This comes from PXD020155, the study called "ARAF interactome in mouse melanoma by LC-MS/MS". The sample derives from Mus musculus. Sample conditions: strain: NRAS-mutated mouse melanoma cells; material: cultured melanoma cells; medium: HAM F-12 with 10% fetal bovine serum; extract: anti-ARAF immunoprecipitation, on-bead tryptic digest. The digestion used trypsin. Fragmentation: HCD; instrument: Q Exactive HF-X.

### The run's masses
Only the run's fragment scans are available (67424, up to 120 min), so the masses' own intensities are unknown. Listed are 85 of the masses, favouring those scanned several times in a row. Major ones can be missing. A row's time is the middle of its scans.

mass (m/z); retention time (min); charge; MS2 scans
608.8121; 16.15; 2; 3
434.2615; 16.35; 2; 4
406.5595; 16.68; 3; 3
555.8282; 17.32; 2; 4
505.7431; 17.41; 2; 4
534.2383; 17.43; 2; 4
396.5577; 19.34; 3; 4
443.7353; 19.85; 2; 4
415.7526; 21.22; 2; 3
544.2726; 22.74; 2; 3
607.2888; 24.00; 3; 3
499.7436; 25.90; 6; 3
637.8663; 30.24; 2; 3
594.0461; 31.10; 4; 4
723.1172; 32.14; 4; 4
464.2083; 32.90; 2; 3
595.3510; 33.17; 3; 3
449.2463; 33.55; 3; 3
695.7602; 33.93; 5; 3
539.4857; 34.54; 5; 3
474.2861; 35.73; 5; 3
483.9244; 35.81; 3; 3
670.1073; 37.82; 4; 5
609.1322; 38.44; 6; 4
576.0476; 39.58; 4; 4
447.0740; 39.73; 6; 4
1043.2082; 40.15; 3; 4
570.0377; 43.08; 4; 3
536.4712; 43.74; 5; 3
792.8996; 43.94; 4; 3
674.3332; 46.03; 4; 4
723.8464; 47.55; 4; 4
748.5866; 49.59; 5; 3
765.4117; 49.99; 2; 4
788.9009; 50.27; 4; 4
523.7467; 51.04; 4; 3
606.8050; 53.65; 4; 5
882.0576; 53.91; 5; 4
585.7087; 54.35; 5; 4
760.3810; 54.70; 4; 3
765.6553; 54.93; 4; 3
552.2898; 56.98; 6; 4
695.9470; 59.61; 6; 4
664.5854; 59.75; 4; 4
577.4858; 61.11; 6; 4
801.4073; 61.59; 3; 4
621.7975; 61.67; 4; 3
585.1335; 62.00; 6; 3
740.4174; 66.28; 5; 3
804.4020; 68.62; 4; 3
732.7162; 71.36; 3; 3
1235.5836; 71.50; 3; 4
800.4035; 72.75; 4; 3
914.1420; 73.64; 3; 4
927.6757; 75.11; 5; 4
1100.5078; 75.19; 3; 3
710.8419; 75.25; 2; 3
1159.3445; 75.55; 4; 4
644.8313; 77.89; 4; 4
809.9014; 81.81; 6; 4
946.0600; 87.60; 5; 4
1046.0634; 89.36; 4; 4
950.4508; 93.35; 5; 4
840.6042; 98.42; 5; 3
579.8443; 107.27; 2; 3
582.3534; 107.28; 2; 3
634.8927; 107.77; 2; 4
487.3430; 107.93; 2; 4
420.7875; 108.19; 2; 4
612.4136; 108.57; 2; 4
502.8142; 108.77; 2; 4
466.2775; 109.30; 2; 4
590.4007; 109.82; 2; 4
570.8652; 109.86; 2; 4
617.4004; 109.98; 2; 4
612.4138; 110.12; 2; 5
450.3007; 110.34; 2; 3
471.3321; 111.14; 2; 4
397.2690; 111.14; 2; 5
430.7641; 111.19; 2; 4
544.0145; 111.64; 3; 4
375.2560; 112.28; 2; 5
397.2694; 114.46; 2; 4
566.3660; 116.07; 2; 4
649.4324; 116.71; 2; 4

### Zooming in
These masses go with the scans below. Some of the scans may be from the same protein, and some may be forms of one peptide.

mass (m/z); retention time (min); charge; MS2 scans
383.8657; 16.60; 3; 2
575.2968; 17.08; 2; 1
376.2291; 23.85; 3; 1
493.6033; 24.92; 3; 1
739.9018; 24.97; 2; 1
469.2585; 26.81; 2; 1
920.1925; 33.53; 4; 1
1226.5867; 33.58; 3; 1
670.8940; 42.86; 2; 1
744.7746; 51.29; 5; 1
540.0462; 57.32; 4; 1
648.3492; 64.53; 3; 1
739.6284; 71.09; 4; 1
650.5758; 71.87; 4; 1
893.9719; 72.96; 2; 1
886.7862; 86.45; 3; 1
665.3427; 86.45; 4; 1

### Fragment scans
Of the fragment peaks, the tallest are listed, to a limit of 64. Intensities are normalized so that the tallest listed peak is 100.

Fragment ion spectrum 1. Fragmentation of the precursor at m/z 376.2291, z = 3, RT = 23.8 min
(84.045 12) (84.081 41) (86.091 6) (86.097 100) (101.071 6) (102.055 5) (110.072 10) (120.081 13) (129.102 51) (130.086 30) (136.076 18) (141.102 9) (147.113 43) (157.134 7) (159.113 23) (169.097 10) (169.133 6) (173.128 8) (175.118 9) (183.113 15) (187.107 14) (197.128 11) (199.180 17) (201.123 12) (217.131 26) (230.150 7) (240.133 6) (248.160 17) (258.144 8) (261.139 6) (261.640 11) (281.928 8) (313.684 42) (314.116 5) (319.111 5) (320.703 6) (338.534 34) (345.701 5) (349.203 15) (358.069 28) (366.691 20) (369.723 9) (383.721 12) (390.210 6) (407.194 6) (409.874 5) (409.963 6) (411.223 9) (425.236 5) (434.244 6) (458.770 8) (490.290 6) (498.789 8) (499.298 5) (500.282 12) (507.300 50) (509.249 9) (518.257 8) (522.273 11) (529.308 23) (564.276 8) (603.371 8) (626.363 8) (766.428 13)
ID: IPVRHLYTK [0.95]
Fragment annotation:
ion	m/z
imm. K-NH3	84.081
imm. L/I	86.097
imm. H	110.072
y1-H2O+	129.102
y1-NH3+	130.086
imm. Y	136.076
y1+	147.113
y2-H2O+	230.150
y2+	248.160
y8+++	338.534
y3+	411.223
y7++	458.770
internal PVRH	490.290
y8-NH3++	498.789
y8++	507.300
b5+	603.371

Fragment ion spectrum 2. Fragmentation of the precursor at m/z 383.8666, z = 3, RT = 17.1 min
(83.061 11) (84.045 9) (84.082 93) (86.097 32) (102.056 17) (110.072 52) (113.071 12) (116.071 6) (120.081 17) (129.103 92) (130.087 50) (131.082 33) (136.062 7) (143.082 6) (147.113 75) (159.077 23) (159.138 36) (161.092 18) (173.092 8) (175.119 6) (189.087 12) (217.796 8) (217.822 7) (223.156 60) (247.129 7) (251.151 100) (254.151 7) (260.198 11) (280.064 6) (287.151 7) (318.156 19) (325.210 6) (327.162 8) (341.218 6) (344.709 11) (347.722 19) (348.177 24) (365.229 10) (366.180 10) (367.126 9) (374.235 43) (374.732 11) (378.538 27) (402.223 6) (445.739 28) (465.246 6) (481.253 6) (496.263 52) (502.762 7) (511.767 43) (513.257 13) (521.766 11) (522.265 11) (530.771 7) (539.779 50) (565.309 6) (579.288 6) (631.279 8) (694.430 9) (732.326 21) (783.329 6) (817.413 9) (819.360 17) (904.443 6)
ID: ASTSDRSANLK [0.99]
Fragment annotation:
ion	m/z
imm. K-NH3	84.082
imm. L/I	86.097
y1-H2O+	129.103
y1-NH3+	130.087
a2+	131.082
y1+	147.113
b2+	159.077
y2+	260.198
y6++	344.709
y7++	402.223
y8++	445.739
y9++	496.263
y10-H2O++	530.771
y10++	539.779

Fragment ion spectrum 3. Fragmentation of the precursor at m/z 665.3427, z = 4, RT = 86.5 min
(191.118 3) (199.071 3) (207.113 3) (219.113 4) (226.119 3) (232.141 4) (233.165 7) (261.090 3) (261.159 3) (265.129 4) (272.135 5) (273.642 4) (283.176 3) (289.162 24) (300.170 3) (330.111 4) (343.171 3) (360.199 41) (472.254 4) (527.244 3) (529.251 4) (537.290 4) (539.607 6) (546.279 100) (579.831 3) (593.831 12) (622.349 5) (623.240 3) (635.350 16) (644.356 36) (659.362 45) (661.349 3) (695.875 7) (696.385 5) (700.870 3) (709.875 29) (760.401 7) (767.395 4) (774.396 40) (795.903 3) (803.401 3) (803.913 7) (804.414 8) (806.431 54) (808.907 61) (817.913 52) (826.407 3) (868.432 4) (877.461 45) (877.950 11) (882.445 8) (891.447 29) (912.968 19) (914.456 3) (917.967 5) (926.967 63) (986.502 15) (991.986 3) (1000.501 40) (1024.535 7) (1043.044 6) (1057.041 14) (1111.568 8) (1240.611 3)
ID: ISRDRLSASSLTMESFAFLWAGGR [0.99]
Fragment annotation:
ion	m/z
internal FA-CO	191.118
internal FA	219.113
y2+	232.141
internal FL-CO	233.165
internal ME	261.090
internal FL	261.159
y5-NH3++	265.129
y3-NH3+	272.135
y5++	273.642
y3+	289.162
internal LW	300.170
y4-NH3+	343.171
y4+	360.199
b4+	472.254
y5-NH3+	529.251
b10++	537.290
y5+	546.279
b11++	593.831
b12-H2O++	635.350
b12++	644.356
y6+	659.362
b13-H2O++	700.870
b13++	709.875
b14++	774.396
y7+	806.431
b15-H2O++	808.907
b15++	817.913
y8+	877.461
b16-H2O++	882.445
b16++	891.447
b17-H2O++	917.967
b17++	926.967
b18-NH3++	991.986
b18++	1000.501
y9+	1024.535
b19++	1057.041
y10+	1111.568
y11+	1240.611

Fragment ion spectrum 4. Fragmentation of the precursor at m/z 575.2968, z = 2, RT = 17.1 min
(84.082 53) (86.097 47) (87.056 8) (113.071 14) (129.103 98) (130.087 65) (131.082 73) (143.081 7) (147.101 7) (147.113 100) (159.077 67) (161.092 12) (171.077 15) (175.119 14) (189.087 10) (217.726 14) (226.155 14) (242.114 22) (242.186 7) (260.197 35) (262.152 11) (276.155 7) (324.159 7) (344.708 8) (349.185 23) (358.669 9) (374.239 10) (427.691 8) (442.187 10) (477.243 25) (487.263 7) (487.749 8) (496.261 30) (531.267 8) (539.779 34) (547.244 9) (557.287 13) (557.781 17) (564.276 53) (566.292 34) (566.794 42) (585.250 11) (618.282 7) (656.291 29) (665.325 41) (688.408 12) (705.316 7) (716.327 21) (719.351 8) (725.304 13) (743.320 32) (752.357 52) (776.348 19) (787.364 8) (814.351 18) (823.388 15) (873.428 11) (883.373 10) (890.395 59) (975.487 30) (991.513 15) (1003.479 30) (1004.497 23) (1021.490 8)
The same neutral mass as scan 2, at another charge and at about the same time. Recurring here: scan 2's b2+, y1+, y2+, y6++, y9++ and y10++.
ID: ASTSDRSANLK [0.99]
Fragment annotation:
ion	m/z
imm. K-NH3	84.082
imm. L/I	86.097
imm. N	87.056
y1-H2O+	129.103
y1-NH3+	130.087
a2+	131.082
y1+	147.113
b2+	159.077
internal ST-CO	161.092
internal ST-H2O	171.077
internal ST	189.087
b3-H2O+	242.114
y2-H2O+	242.186
y2+	260.197
y6++	344.708
y3+	374.239
y9-NH3++	487.749
y9++	496.261
y10-NH3++	531.267
y10++	539.779
parent-H2O++	566.292
parent-H2O++ M+1	566.794
b6+	618.282
y6+	688.408
b7+	705.316
b8+	776.348
b9+	890.395
a10+	975.487
y9+	991.513
b10+	1003.479

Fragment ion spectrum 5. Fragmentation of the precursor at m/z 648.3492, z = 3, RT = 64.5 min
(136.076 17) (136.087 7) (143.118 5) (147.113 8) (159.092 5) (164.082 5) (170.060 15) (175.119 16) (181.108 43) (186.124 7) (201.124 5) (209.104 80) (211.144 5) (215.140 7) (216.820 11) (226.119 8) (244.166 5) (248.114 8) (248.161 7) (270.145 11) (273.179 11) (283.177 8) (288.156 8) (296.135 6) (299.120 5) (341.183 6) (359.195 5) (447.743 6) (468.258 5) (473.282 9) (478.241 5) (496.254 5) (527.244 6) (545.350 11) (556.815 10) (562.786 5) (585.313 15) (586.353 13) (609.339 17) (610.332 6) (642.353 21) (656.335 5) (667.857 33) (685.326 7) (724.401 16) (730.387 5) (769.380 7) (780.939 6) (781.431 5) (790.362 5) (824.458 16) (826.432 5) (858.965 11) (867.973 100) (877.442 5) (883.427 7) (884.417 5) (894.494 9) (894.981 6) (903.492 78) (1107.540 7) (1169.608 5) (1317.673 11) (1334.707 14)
ID: HASSILPITEFSDITRR [0.99]
Fragment annotation:
ion	m/z
y1+	175.119
a2+	181.108
internal SI	201.124
b2+	209.104
internal LP	211.144
internal IT	215.140
internal SSI-H2O	270.145
y4++	273.179
internal SSI	288.156
b3+	296.135
internal ASSI	359.195
y7++	447.743
a5+	468.258
b5-H2O+	478.241
b5+	496.254
y4+	545.350
y9++	562.786
b6+	609.339
y10-H2O++	610.332
parent-H2O+++	642.353
y11++	667.857
y12++	724.401
y6-NH3+	730.387
y13++	780.939
y14++	824.458
y15-H2O++	858.965
y15++	867.973
y7-NH3+	877.442
y16-NH3++	894.981
y16++	903.492
y9-NH3+	1107.540
y11-NH3+	1317.673
y11+	1334.707

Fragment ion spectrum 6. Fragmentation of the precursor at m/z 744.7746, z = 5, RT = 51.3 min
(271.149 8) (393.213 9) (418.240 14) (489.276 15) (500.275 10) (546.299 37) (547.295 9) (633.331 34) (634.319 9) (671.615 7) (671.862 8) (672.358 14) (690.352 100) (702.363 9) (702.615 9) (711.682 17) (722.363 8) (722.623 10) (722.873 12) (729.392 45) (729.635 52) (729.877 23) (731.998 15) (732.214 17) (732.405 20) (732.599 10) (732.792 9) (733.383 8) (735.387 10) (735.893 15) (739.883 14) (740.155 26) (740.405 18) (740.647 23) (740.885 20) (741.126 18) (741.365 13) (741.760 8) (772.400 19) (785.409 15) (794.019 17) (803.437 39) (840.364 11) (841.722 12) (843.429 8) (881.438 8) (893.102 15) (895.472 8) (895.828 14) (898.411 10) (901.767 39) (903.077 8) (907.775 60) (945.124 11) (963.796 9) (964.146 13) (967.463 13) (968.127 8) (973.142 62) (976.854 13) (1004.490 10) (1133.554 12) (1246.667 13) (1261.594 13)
ID: NRPPLAAGANSKGPPDFSSDEEREPTPVLGSGASVGR [0.90]
Fragment annotation:
ion	m/z
b2+	271.149
b12+++	393.213
y4+	418.240
y5+	489.276
y11++	500.275
y6+	546.299
y7+	633.331
y8+	690.352
y15-NH3++	733.383
parent-NH3^5	741.365
b16++	772.400
y9+	803.437
b24+++	841.722
b26+++	907.775
b28+++	973.142

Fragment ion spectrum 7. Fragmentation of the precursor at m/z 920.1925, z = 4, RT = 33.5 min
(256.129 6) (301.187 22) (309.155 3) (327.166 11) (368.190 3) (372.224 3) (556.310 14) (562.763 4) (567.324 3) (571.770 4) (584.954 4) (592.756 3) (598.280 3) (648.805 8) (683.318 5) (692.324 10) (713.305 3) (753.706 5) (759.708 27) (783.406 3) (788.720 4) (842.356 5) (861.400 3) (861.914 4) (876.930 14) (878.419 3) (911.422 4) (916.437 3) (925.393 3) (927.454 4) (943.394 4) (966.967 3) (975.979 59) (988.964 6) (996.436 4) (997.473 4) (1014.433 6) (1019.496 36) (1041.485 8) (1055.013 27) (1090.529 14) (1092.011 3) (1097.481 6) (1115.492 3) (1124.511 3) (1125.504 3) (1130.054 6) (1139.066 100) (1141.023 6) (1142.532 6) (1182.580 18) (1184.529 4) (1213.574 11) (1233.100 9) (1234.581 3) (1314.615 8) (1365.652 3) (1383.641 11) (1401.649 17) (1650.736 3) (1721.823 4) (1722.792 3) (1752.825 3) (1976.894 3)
ID: AKPAAQSEEETATSPAASPTPQSAERSPSQEPSAPGK [0.90]
Fragment annotation:
ion	m/z
internal SPA	256.129
y3+	301.187
internal TPQ-H2O	309.155
internal TPQ	327.166
internal PAAQ	368.190
y4+	372.224
y6+	556.310
b11-H2O++	562.763
b6+	567.324
b11++	571.770
y17+++	584.954
b12-H2O++	598.280
b13-H2O++	648.805
b14-H2O++	692.324
y23+++	759.708
b8+	783.406
y24+++	788.720
y17++	876.930
y18++	927.454
y19-H2O++	966.967
y19++	975.979
y20++	1019.496
b10+	1041.485
y21++	1055.013
y22++	1090.529
b11-NH3+	1125.504
y23-H2O++	1130.054
y23++	1139.066
b11+	1142.532
y24++	1182.580
b12+	1213.574
y25++	1233.100
b13+	1314.615
b14+	1401.649

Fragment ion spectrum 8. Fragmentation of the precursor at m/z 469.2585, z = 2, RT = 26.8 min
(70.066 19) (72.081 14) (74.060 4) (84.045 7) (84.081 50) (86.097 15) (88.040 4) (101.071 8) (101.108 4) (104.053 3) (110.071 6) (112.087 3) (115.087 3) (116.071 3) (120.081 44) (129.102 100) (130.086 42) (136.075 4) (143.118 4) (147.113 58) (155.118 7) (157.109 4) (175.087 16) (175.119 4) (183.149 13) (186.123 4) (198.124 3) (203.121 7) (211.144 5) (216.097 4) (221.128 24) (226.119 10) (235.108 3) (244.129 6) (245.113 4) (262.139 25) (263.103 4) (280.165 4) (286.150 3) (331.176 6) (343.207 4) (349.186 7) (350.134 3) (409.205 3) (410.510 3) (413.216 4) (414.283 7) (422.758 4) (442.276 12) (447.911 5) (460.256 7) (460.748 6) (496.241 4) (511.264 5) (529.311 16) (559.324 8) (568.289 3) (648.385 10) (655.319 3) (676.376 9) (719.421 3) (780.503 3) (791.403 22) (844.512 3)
ID: RSVVSFDK [0.99]
Fragment annotation:
ion	m/z
imm. V	72.081
imm. K-NH3	84.081
imm. D	88.040
imm. K	101.108
imm. R-NH3	112.087
imm. F	120.081
y1-H2O+	129.102
y1-NH3+	130.086
y1+	147.113
y2-H2O+	244.129
y2-NH3+	245.113
y2+	262.139
b3+	343.207
internal SFD	350.134
y3+	409.205
a4+	414.283
b4+	442.276
parent-H2O++	460.256
parent-NH3++	460.748
y4+	496.241
b5+	529.311
a6+	648.385
b6+	676.376
b7+	791.403

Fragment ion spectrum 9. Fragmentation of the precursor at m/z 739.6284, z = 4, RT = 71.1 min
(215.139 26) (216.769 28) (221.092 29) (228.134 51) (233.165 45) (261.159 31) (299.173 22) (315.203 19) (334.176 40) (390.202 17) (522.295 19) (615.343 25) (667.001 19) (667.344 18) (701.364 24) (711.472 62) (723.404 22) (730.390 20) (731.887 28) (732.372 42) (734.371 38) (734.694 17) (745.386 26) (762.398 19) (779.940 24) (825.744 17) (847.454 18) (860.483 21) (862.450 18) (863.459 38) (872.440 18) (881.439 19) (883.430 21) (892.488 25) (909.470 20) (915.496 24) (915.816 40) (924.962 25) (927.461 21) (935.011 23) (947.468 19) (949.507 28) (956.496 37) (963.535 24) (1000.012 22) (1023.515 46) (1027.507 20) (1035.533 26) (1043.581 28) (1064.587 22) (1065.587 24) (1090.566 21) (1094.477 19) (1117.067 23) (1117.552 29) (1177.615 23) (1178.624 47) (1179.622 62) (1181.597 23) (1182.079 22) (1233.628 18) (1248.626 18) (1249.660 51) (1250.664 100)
ID: GYIFLEYASPAHAVDAVKNADGYKLDK [0.90]
Fragment annotation:
ion	m/z
b2+	221.092
b3+	334.176
internal FLE	390.202
y19+++	667.001
y6+	723.404
y23+++	825.744
y16-H2O++	863.459
y16++	872.440
y8+	909.470
y18++	956.496
y19++	1000.012
y9+	1023.515
y20++	1035.533
b21++	1117.067
y22++	1181.597
y11-NH3+	1233.628
y11+	1250.664

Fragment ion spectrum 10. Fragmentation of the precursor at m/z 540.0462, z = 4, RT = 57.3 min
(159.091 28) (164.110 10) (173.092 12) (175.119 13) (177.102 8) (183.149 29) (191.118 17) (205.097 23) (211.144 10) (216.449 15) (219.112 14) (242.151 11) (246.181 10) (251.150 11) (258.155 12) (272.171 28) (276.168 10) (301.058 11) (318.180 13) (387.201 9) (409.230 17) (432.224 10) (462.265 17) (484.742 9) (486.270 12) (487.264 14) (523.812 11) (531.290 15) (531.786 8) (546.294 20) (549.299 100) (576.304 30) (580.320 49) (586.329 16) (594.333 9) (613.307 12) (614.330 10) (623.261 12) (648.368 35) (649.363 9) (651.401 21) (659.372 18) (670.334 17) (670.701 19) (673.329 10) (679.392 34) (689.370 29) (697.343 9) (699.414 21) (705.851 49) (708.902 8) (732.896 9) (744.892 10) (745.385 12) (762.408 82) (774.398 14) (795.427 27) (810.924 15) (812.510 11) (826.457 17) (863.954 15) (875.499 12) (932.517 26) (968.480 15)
ID: FAVLHGEAPRISVSFYHVK [0.90]
Fragment annotation:
ion	m/z
a2+	191.118
b2+	219.112
y2+	246.181
b3+	318.180
y9-NH3++	531.786
y15+++	576.304
y18+++	670.701
b14++	732.896
y14++	795.427
y15++	863.954

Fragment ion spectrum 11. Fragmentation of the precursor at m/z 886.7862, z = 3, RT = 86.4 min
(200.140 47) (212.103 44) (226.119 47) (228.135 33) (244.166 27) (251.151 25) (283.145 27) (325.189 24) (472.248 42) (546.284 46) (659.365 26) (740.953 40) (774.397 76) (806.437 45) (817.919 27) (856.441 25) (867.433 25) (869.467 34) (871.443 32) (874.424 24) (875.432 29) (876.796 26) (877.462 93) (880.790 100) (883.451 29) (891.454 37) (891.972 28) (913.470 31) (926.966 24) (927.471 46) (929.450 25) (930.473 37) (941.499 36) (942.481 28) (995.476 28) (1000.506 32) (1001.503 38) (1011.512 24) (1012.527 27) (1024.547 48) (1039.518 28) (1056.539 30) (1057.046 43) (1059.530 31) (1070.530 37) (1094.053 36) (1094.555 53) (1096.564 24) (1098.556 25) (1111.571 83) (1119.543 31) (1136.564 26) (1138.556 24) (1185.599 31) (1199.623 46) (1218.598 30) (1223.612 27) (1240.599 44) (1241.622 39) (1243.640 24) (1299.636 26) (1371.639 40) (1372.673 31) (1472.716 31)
The same neutral mass as scan 3, in a different charge state and at about the same time. Recurring here: that scan's b19++, y5+, y6+, y7+, y8+, y9+, y10+ and y11+.
ID: ISRDRLSASSLTMESFAFLWAGGR [0.90]
Fragment annotation:
ion	m/z
b4+	472.248
y5+	546.284
y6+	659.365
b14++	774.397
y7+	806.437
b15++	817.919
y8+	877.462
parent-H2O+++	880.790
b16++	891.454
b17++	926.966
b17++ M+1	927.471
b18++	1000.506
y9+	1024.547
b10-NH3+	1056.539
b19++	1057.046
y20++	1094.053
y10-NH3+	1094.555
y10+	1111.571
b21++	1185.599
y11+	1240.599
y12+	1371.639
y13+	1472.716

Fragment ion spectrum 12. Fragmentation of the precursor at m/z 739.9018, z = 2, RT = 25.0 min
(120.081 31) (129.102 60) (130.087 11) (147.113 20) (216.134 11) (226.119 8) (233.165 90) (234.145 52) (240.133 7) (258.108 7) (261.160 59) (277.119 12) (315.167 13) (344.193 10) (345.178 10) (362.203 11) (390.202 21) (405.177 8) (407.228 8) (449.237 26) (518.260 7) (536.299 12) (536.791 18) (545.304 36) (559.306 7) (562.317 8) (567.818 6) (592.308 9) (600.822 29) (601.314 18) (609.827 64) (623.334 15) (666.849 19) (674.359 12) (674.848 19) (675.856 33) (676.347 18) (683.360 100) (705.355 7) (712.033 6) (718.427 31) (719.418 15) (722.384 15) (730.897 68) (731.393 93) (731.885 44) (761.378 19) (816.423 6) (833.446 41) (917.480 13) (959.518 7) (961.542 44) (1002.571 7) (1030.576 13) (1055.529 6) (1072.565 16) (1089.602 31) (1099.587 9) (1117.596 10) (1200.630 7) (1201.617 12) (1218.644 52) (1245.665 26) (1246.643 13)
ID: IFEQKDRLSQSK [0.99]
Fragment annotation:
ion	m/z
imm. F	120.081
y1-H2O+	129.102
y1-NH3+	130.087
y1+	147.113
y2-H2O+	216.134
a2+	233.165
y2+	234.145
internal EQ	258.108
b2+	261.160
internal FE	277.119
y3-H2O+	344.193
y3-NH3+	345.178
y3+	362.203
b3+	390.202
internal FEQ	405.177
y4+	449.237
b4+	518.260
y9-H2O++	536.299
y9-NH3++	536.791
y9++	545.304
b9++	559.306
y5+	562.317
y10-H2O++	600.822
y10-NH3++	601.314
y10++	609.827
b10++	623.334
b11++	666.849
y11-H2O++	674.359
y11-NH3++	674.848
y11++	683.360
y6+	718.427
parent-H2O++	730.897
parent-NH3++	731.393
b6+	761.378
y7-NH3+	816.423
y7+	833.446
b7+	917.480
y8+	961.542
a8+	1002.571
b8+	1030.576
y9-NH3+	1072.565
y9+	1089.602
b9-H2O+	1099.587
b9+	1117.596
y10-H2O+	1200.630
y10-NH3+	1201.617
y10+	1218.644
b10+	1245.665

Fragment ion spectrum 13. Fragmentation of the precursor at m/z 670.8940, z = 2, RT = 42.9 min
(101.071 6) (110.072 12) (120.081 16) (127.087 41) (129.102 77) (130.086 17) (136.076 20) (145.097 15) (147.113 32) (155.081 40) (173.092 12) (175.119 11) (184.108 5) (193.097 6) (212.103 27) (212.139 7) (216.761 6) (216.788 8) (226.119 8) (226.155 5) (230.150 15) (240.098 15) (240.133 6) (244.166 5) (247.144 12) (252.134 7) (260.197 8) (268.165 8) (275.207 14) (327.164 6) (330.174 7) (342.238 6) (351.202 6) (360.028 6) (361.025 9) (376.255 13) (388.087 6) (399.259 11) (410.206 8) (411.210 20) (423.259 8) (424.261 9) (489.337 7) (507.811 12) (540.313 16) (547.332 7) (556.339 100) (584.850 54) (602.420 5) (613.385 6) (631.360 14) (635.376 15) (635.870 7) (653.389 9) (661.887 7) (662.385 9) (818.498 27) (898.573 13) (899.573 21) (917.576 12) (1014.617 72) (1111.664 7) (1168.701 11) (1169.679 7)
ID: unidentified

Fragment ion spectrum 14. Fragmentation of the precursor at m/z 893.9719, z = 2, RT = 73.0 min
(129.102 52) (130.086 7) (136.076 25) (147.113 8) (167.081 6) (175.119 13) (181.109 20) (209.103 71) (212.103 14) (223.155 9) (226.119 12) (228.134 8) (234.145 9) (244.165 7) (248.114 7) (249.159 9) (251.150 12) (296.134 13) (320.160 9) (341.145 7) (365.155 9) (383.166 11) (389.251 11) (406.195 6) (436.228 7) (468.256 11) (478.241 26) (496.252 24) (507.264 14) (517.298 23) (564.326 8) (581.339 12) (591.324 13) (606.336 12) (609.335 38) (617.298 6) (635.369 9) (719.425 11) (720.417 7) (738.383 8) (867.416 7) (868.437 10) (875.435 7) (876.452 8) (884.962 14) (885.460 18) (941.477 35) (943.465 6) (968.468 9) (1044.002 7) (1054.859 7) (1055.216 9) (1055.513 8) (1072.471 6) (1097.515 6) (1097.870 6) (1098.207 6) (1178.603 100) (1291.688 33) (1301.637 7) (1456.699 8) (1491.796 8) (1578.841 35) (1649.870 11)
Relative to scan 5, the neutral mass is about 156.10 Da lighter. Shared peaks include that scan's b2+, b3+, b5+, b6+ and y1+. Shifted by that mass: that scan's y4+ to 389.251 (y3+ here), y11+ to 1178.603 (y10+ here).
ID: HASSILPITEFSDITR [0.99]
Fragment annotation:
ion	m/z
y1+	175.119
a2+	181.109
b2+	209.103
b3+	296.134
b4-H2O+	365.155
b4+	383.166
y3+	389.251
a5+	468.256
b5-H2O+	478.241
b5+	496.252
a6+	581.339
b6-H2O+	591.324
b6+	609.335
y6+	738.383
y7+	867.416
parent-H2O++	884.962
parent-NH3++	885.460
y8+	968.468
y10+	1178.603
y11+	1291.688
y13+	1491.796
y14+	1578.841
y15+	1649.870

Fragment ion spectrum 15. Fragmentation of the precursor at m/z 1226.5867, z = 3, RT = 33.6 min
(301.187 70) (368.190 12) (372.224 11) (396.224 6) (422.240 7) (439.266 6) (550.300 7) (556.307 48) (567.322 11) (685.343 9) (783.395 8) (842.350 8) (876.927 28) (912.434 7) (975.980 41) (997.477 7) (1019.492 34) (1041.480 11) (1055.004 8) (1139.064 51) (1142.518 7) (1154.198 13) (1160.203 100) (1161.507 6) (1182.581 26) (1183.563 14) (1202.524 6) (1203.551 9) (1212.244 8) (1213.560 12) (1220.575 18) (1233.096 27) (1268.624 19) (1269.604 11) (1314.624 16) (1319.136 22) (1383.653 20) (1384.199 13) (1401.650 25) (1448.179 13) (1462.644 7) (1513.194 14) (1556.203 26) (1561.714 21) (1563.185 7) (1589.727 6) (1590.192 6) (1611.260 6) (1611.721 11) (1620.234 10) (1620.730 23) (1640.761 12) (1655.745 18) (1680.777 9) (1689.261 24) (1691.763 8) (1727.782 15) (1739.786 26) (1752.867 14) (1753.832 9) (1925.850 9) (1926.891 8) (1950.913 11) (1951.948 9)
The same neutral mass as scan 7, in a different charge state and at about the same time. Shared peaks include that scan's y6+, y17++, y19++, y20++, y21++, y23++, y24++ and y25++.
ID: AKPAAQSEEETATSPAASPTPQSAERSPSQEPSAPGK [0.99]
Fragment annotation:
ion	m/z
y3+	301.187
internal PAAQ	368.190
y4+	372.224
b5-NH3+	422.240
b5+	439.266
b6-NH3+	550.300
y6+	556.307
b6+	567.322
y7+	685.343
b8+	783.395
y17++	876.927
b9+	912.434
y19++	975.980
y10+	997.477
y20++	1019.492
b10+	1041.480
y21++	1055.004
y23++	1139.064
b11+	1142.518
y35+++	1160.203
y24++	1182.581
b12+	1213.560
parent-H2O+++	1220.575
y25++	1233.096
y26++	1268.624
b13+	1314.624
y27++	1319.136
y28++	1383.653
b14+	1401.650
y29++	1448.179
y31++	1556.203
b31++	1561.714
y32-H2O++	1611.260
y32-NH3++	1611.721
y32++	1620.234
y32++ M+1	1620.730
b17+	1640.761
y33++	1655.745
b34-NH3++	1680.777
b34++	1689.261
b18+	1727.782
y35++	1739.786
y17+	1752.867
y19+	1950.913

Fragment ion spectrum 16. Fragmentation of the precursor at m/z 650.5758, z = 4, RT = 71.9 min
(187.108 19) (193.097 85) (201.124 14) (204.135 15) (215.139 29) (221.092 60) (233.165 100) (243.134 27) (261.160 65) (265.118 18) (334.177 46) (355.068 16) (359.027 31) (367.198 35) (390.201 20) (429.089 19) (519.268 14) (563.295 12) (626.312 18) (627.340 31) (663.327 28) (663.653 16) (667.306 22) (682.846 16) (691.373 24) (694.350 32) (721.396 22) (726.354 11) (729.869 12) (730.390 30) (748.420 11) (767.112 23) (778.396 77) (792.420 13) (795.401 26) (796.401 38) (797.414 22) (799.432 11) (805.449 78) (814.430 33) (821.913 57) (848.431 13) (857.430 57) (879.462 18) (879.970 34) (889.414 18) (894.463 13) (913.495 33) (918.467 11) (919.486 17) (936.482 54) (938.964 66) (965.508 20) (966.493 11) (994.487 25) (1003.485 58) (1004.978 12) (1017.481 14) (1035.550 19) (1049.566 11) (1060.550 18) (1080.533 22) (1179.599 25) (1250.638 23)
Relative to scan 9, this peptide measures about 356.21 Da lighter. Recurring here: that scan's b2+ and b3+. Moved by the same mass, divided by the ion's charge: scan 9's y6+ to 367.198 (y3+ here), y9+ to 667.306 (y6+ here), y11+ to 894.463 (y8+ here), y16++ to 694.350 (y13++ here), y18++ to 778.396 (y15++ here).
ID: GYIFLEYASPAHAVDAVKNADGYK [0.99]
Fragment annotation:
ion	m/z
a2+	193.097
internal LE-CO	215.139
b2+	221.092
internal IF-CO	233.165
internal LE	243.134
internal IF	261.160
b3+	334.177
y3+	367.198
internal FLE	390.201
y15+++	519.268
y18+++	626.312
y6+	667.306
y13++	694.350
y14++	729.869
y15++	778.396
y7+	795.401
y16++	821.913
y17-H2O++	848.431
y17++	857.430
y8+	894.463
y18++	938.964
y9+	965.508
y19-H2O++	994.487
y19++	1003.485
y10+	1080.533
y11+	1179.599
y12+	1250.638
Likely also present: MLHFLTAVVGSTCDVKVK [z=3] - b7+ 814.430, y8+ 879.462, b8+ 913.495, y9+ 936.482, y10+ 1035.550

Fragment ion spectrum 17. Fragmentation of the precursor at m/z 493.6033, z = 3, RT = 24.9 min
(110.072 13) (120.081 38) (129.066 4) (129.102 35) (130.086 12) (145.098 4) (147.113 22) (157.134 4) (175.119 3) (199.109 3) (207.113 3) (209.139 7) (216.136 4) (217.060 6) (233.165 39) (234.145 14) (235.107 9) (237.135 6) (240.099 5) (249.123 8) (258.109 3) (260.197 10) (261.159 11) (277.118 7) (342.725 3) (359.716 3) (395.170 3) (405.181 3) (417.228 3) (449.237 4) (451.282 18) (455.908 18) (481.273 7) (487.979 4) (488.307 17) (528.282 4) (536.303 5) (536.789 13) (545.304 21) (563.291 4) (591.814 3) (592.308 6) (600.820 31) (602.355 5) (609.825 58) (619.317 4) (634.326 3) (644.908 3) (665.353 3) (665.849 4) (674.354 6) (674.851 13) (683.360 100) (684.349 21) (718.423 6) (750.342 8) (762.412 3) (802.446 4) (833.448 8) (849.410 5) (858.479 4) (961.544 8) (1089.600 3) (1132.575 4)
The same neutral mass as scan 12, at another charge and at about the same time. The peaks in common include scan 12's y4+, y6+, y7+, y8+, y9+, y9++, y10++ and y11++.
ID: IFEQKDRLSQSK [0.99]
Fragment annotation:
ion	m/z
imm. F	120.081
y1-H2O+	129.102
y1-NH3+	130.086
y1+	147.113
y2-H2O+	216.136
a2+	233.165
y2+	234.145
internal EQ-H2O	240.099
internal FE-CO	249.123
internal EQ	258.109
b2+	261.159
internal FE	277.118
y6++	359.716
y7++	417.228
y4+	449.237
y11+++	455.908
y8++	481.273
y9-H2O++	536.303
y9-NH3++	536.789
y9++	545.304
y10-H2O++	600.820
y10++	609.825
y11-H2O++	674.354
y11-NH3++	674.851
y11++	683.360
y6+	718.423
y7+	833.448
y8+	961.544
y9+	1089.600

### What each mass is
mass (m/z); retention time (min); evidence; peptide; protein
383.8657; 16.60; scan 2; ASTSDRSANLK; Safb
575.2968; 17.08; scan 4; ASTSDRSANLK; Safb
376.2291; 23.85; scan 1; IPVRHLYTK; Hnrnpu
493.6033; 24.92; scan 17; IFEQKDRLSQSK; Eif3b
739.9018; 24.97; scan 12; IFEQKDRLSQSK; Eif3b
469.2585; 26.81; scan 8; RSVVSFDK; Safb
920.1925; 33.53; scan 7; AKPAAQSEEETATSPAASPTPQSAERSPSQEPSAPGK; Eif3b
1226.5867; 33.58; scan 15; AKPAAQSEEETATSPAASPTPQSAERSPSQEPSAPGK; Eif3b
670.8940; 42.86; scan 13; unassigned; -
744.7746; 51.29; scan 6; NRPPLAAGANSKGPPDFSSDEEREPTPVLGSGASVGR; Tmpo
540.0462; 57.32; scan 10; FAVLHGEAPRISVSFYHVK; Eif3b
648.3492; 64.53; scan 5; HASSILPITEFSDITRR; Tmpo
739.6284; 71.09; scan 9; GYIFLEYASPAHAVDAVKNADGYKLDK; Eif3b
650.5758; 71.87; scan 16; GYIFLEYASPAHAVDAVKNADGYK; Eif3b
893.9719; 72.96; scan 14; HASSILPITEFSDITR; Tmpo
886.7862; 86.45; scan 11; ISRDRLSASSLTMESFAFLWAGGR; Hnrnpu
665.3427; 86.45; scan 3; ISRDRLSASSLTMESFAFLWAGGR; Hnrnpu

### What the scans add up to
- Scans 1, 3 and 11: 2 peptides of Heterogeneous nuclear ribonucleoprotein U (Hnrnpu, Q8VEK3). These scans cover residues 277-300 and 320-328 of its 800 residues.
- Scans 2, 4 and 8: 2 peptides of Scaffold attachment factor B1 (Safb, D3YXK2). These scans cover residues 526-536 and 622-629 of its 937 residues.
- Scans 5, 6 and 14: 3 peptides of Lamina-associated polypeptide 2, isoforms beta/delta/epsilon/gamma (Tmpo, Q61029). These scans cover residues 49-85 and 303-319 of its 452 residues.
- Scans 7, 9, 10, 12, 15, 16 and 17: 5 peptides of Eukaryotic translation initiation factor 3 subunit B (Eif3b, Q8JZQ9). These scans cover residues 62-98, 220-246, 566-584 and 719-730 of its 803 residues.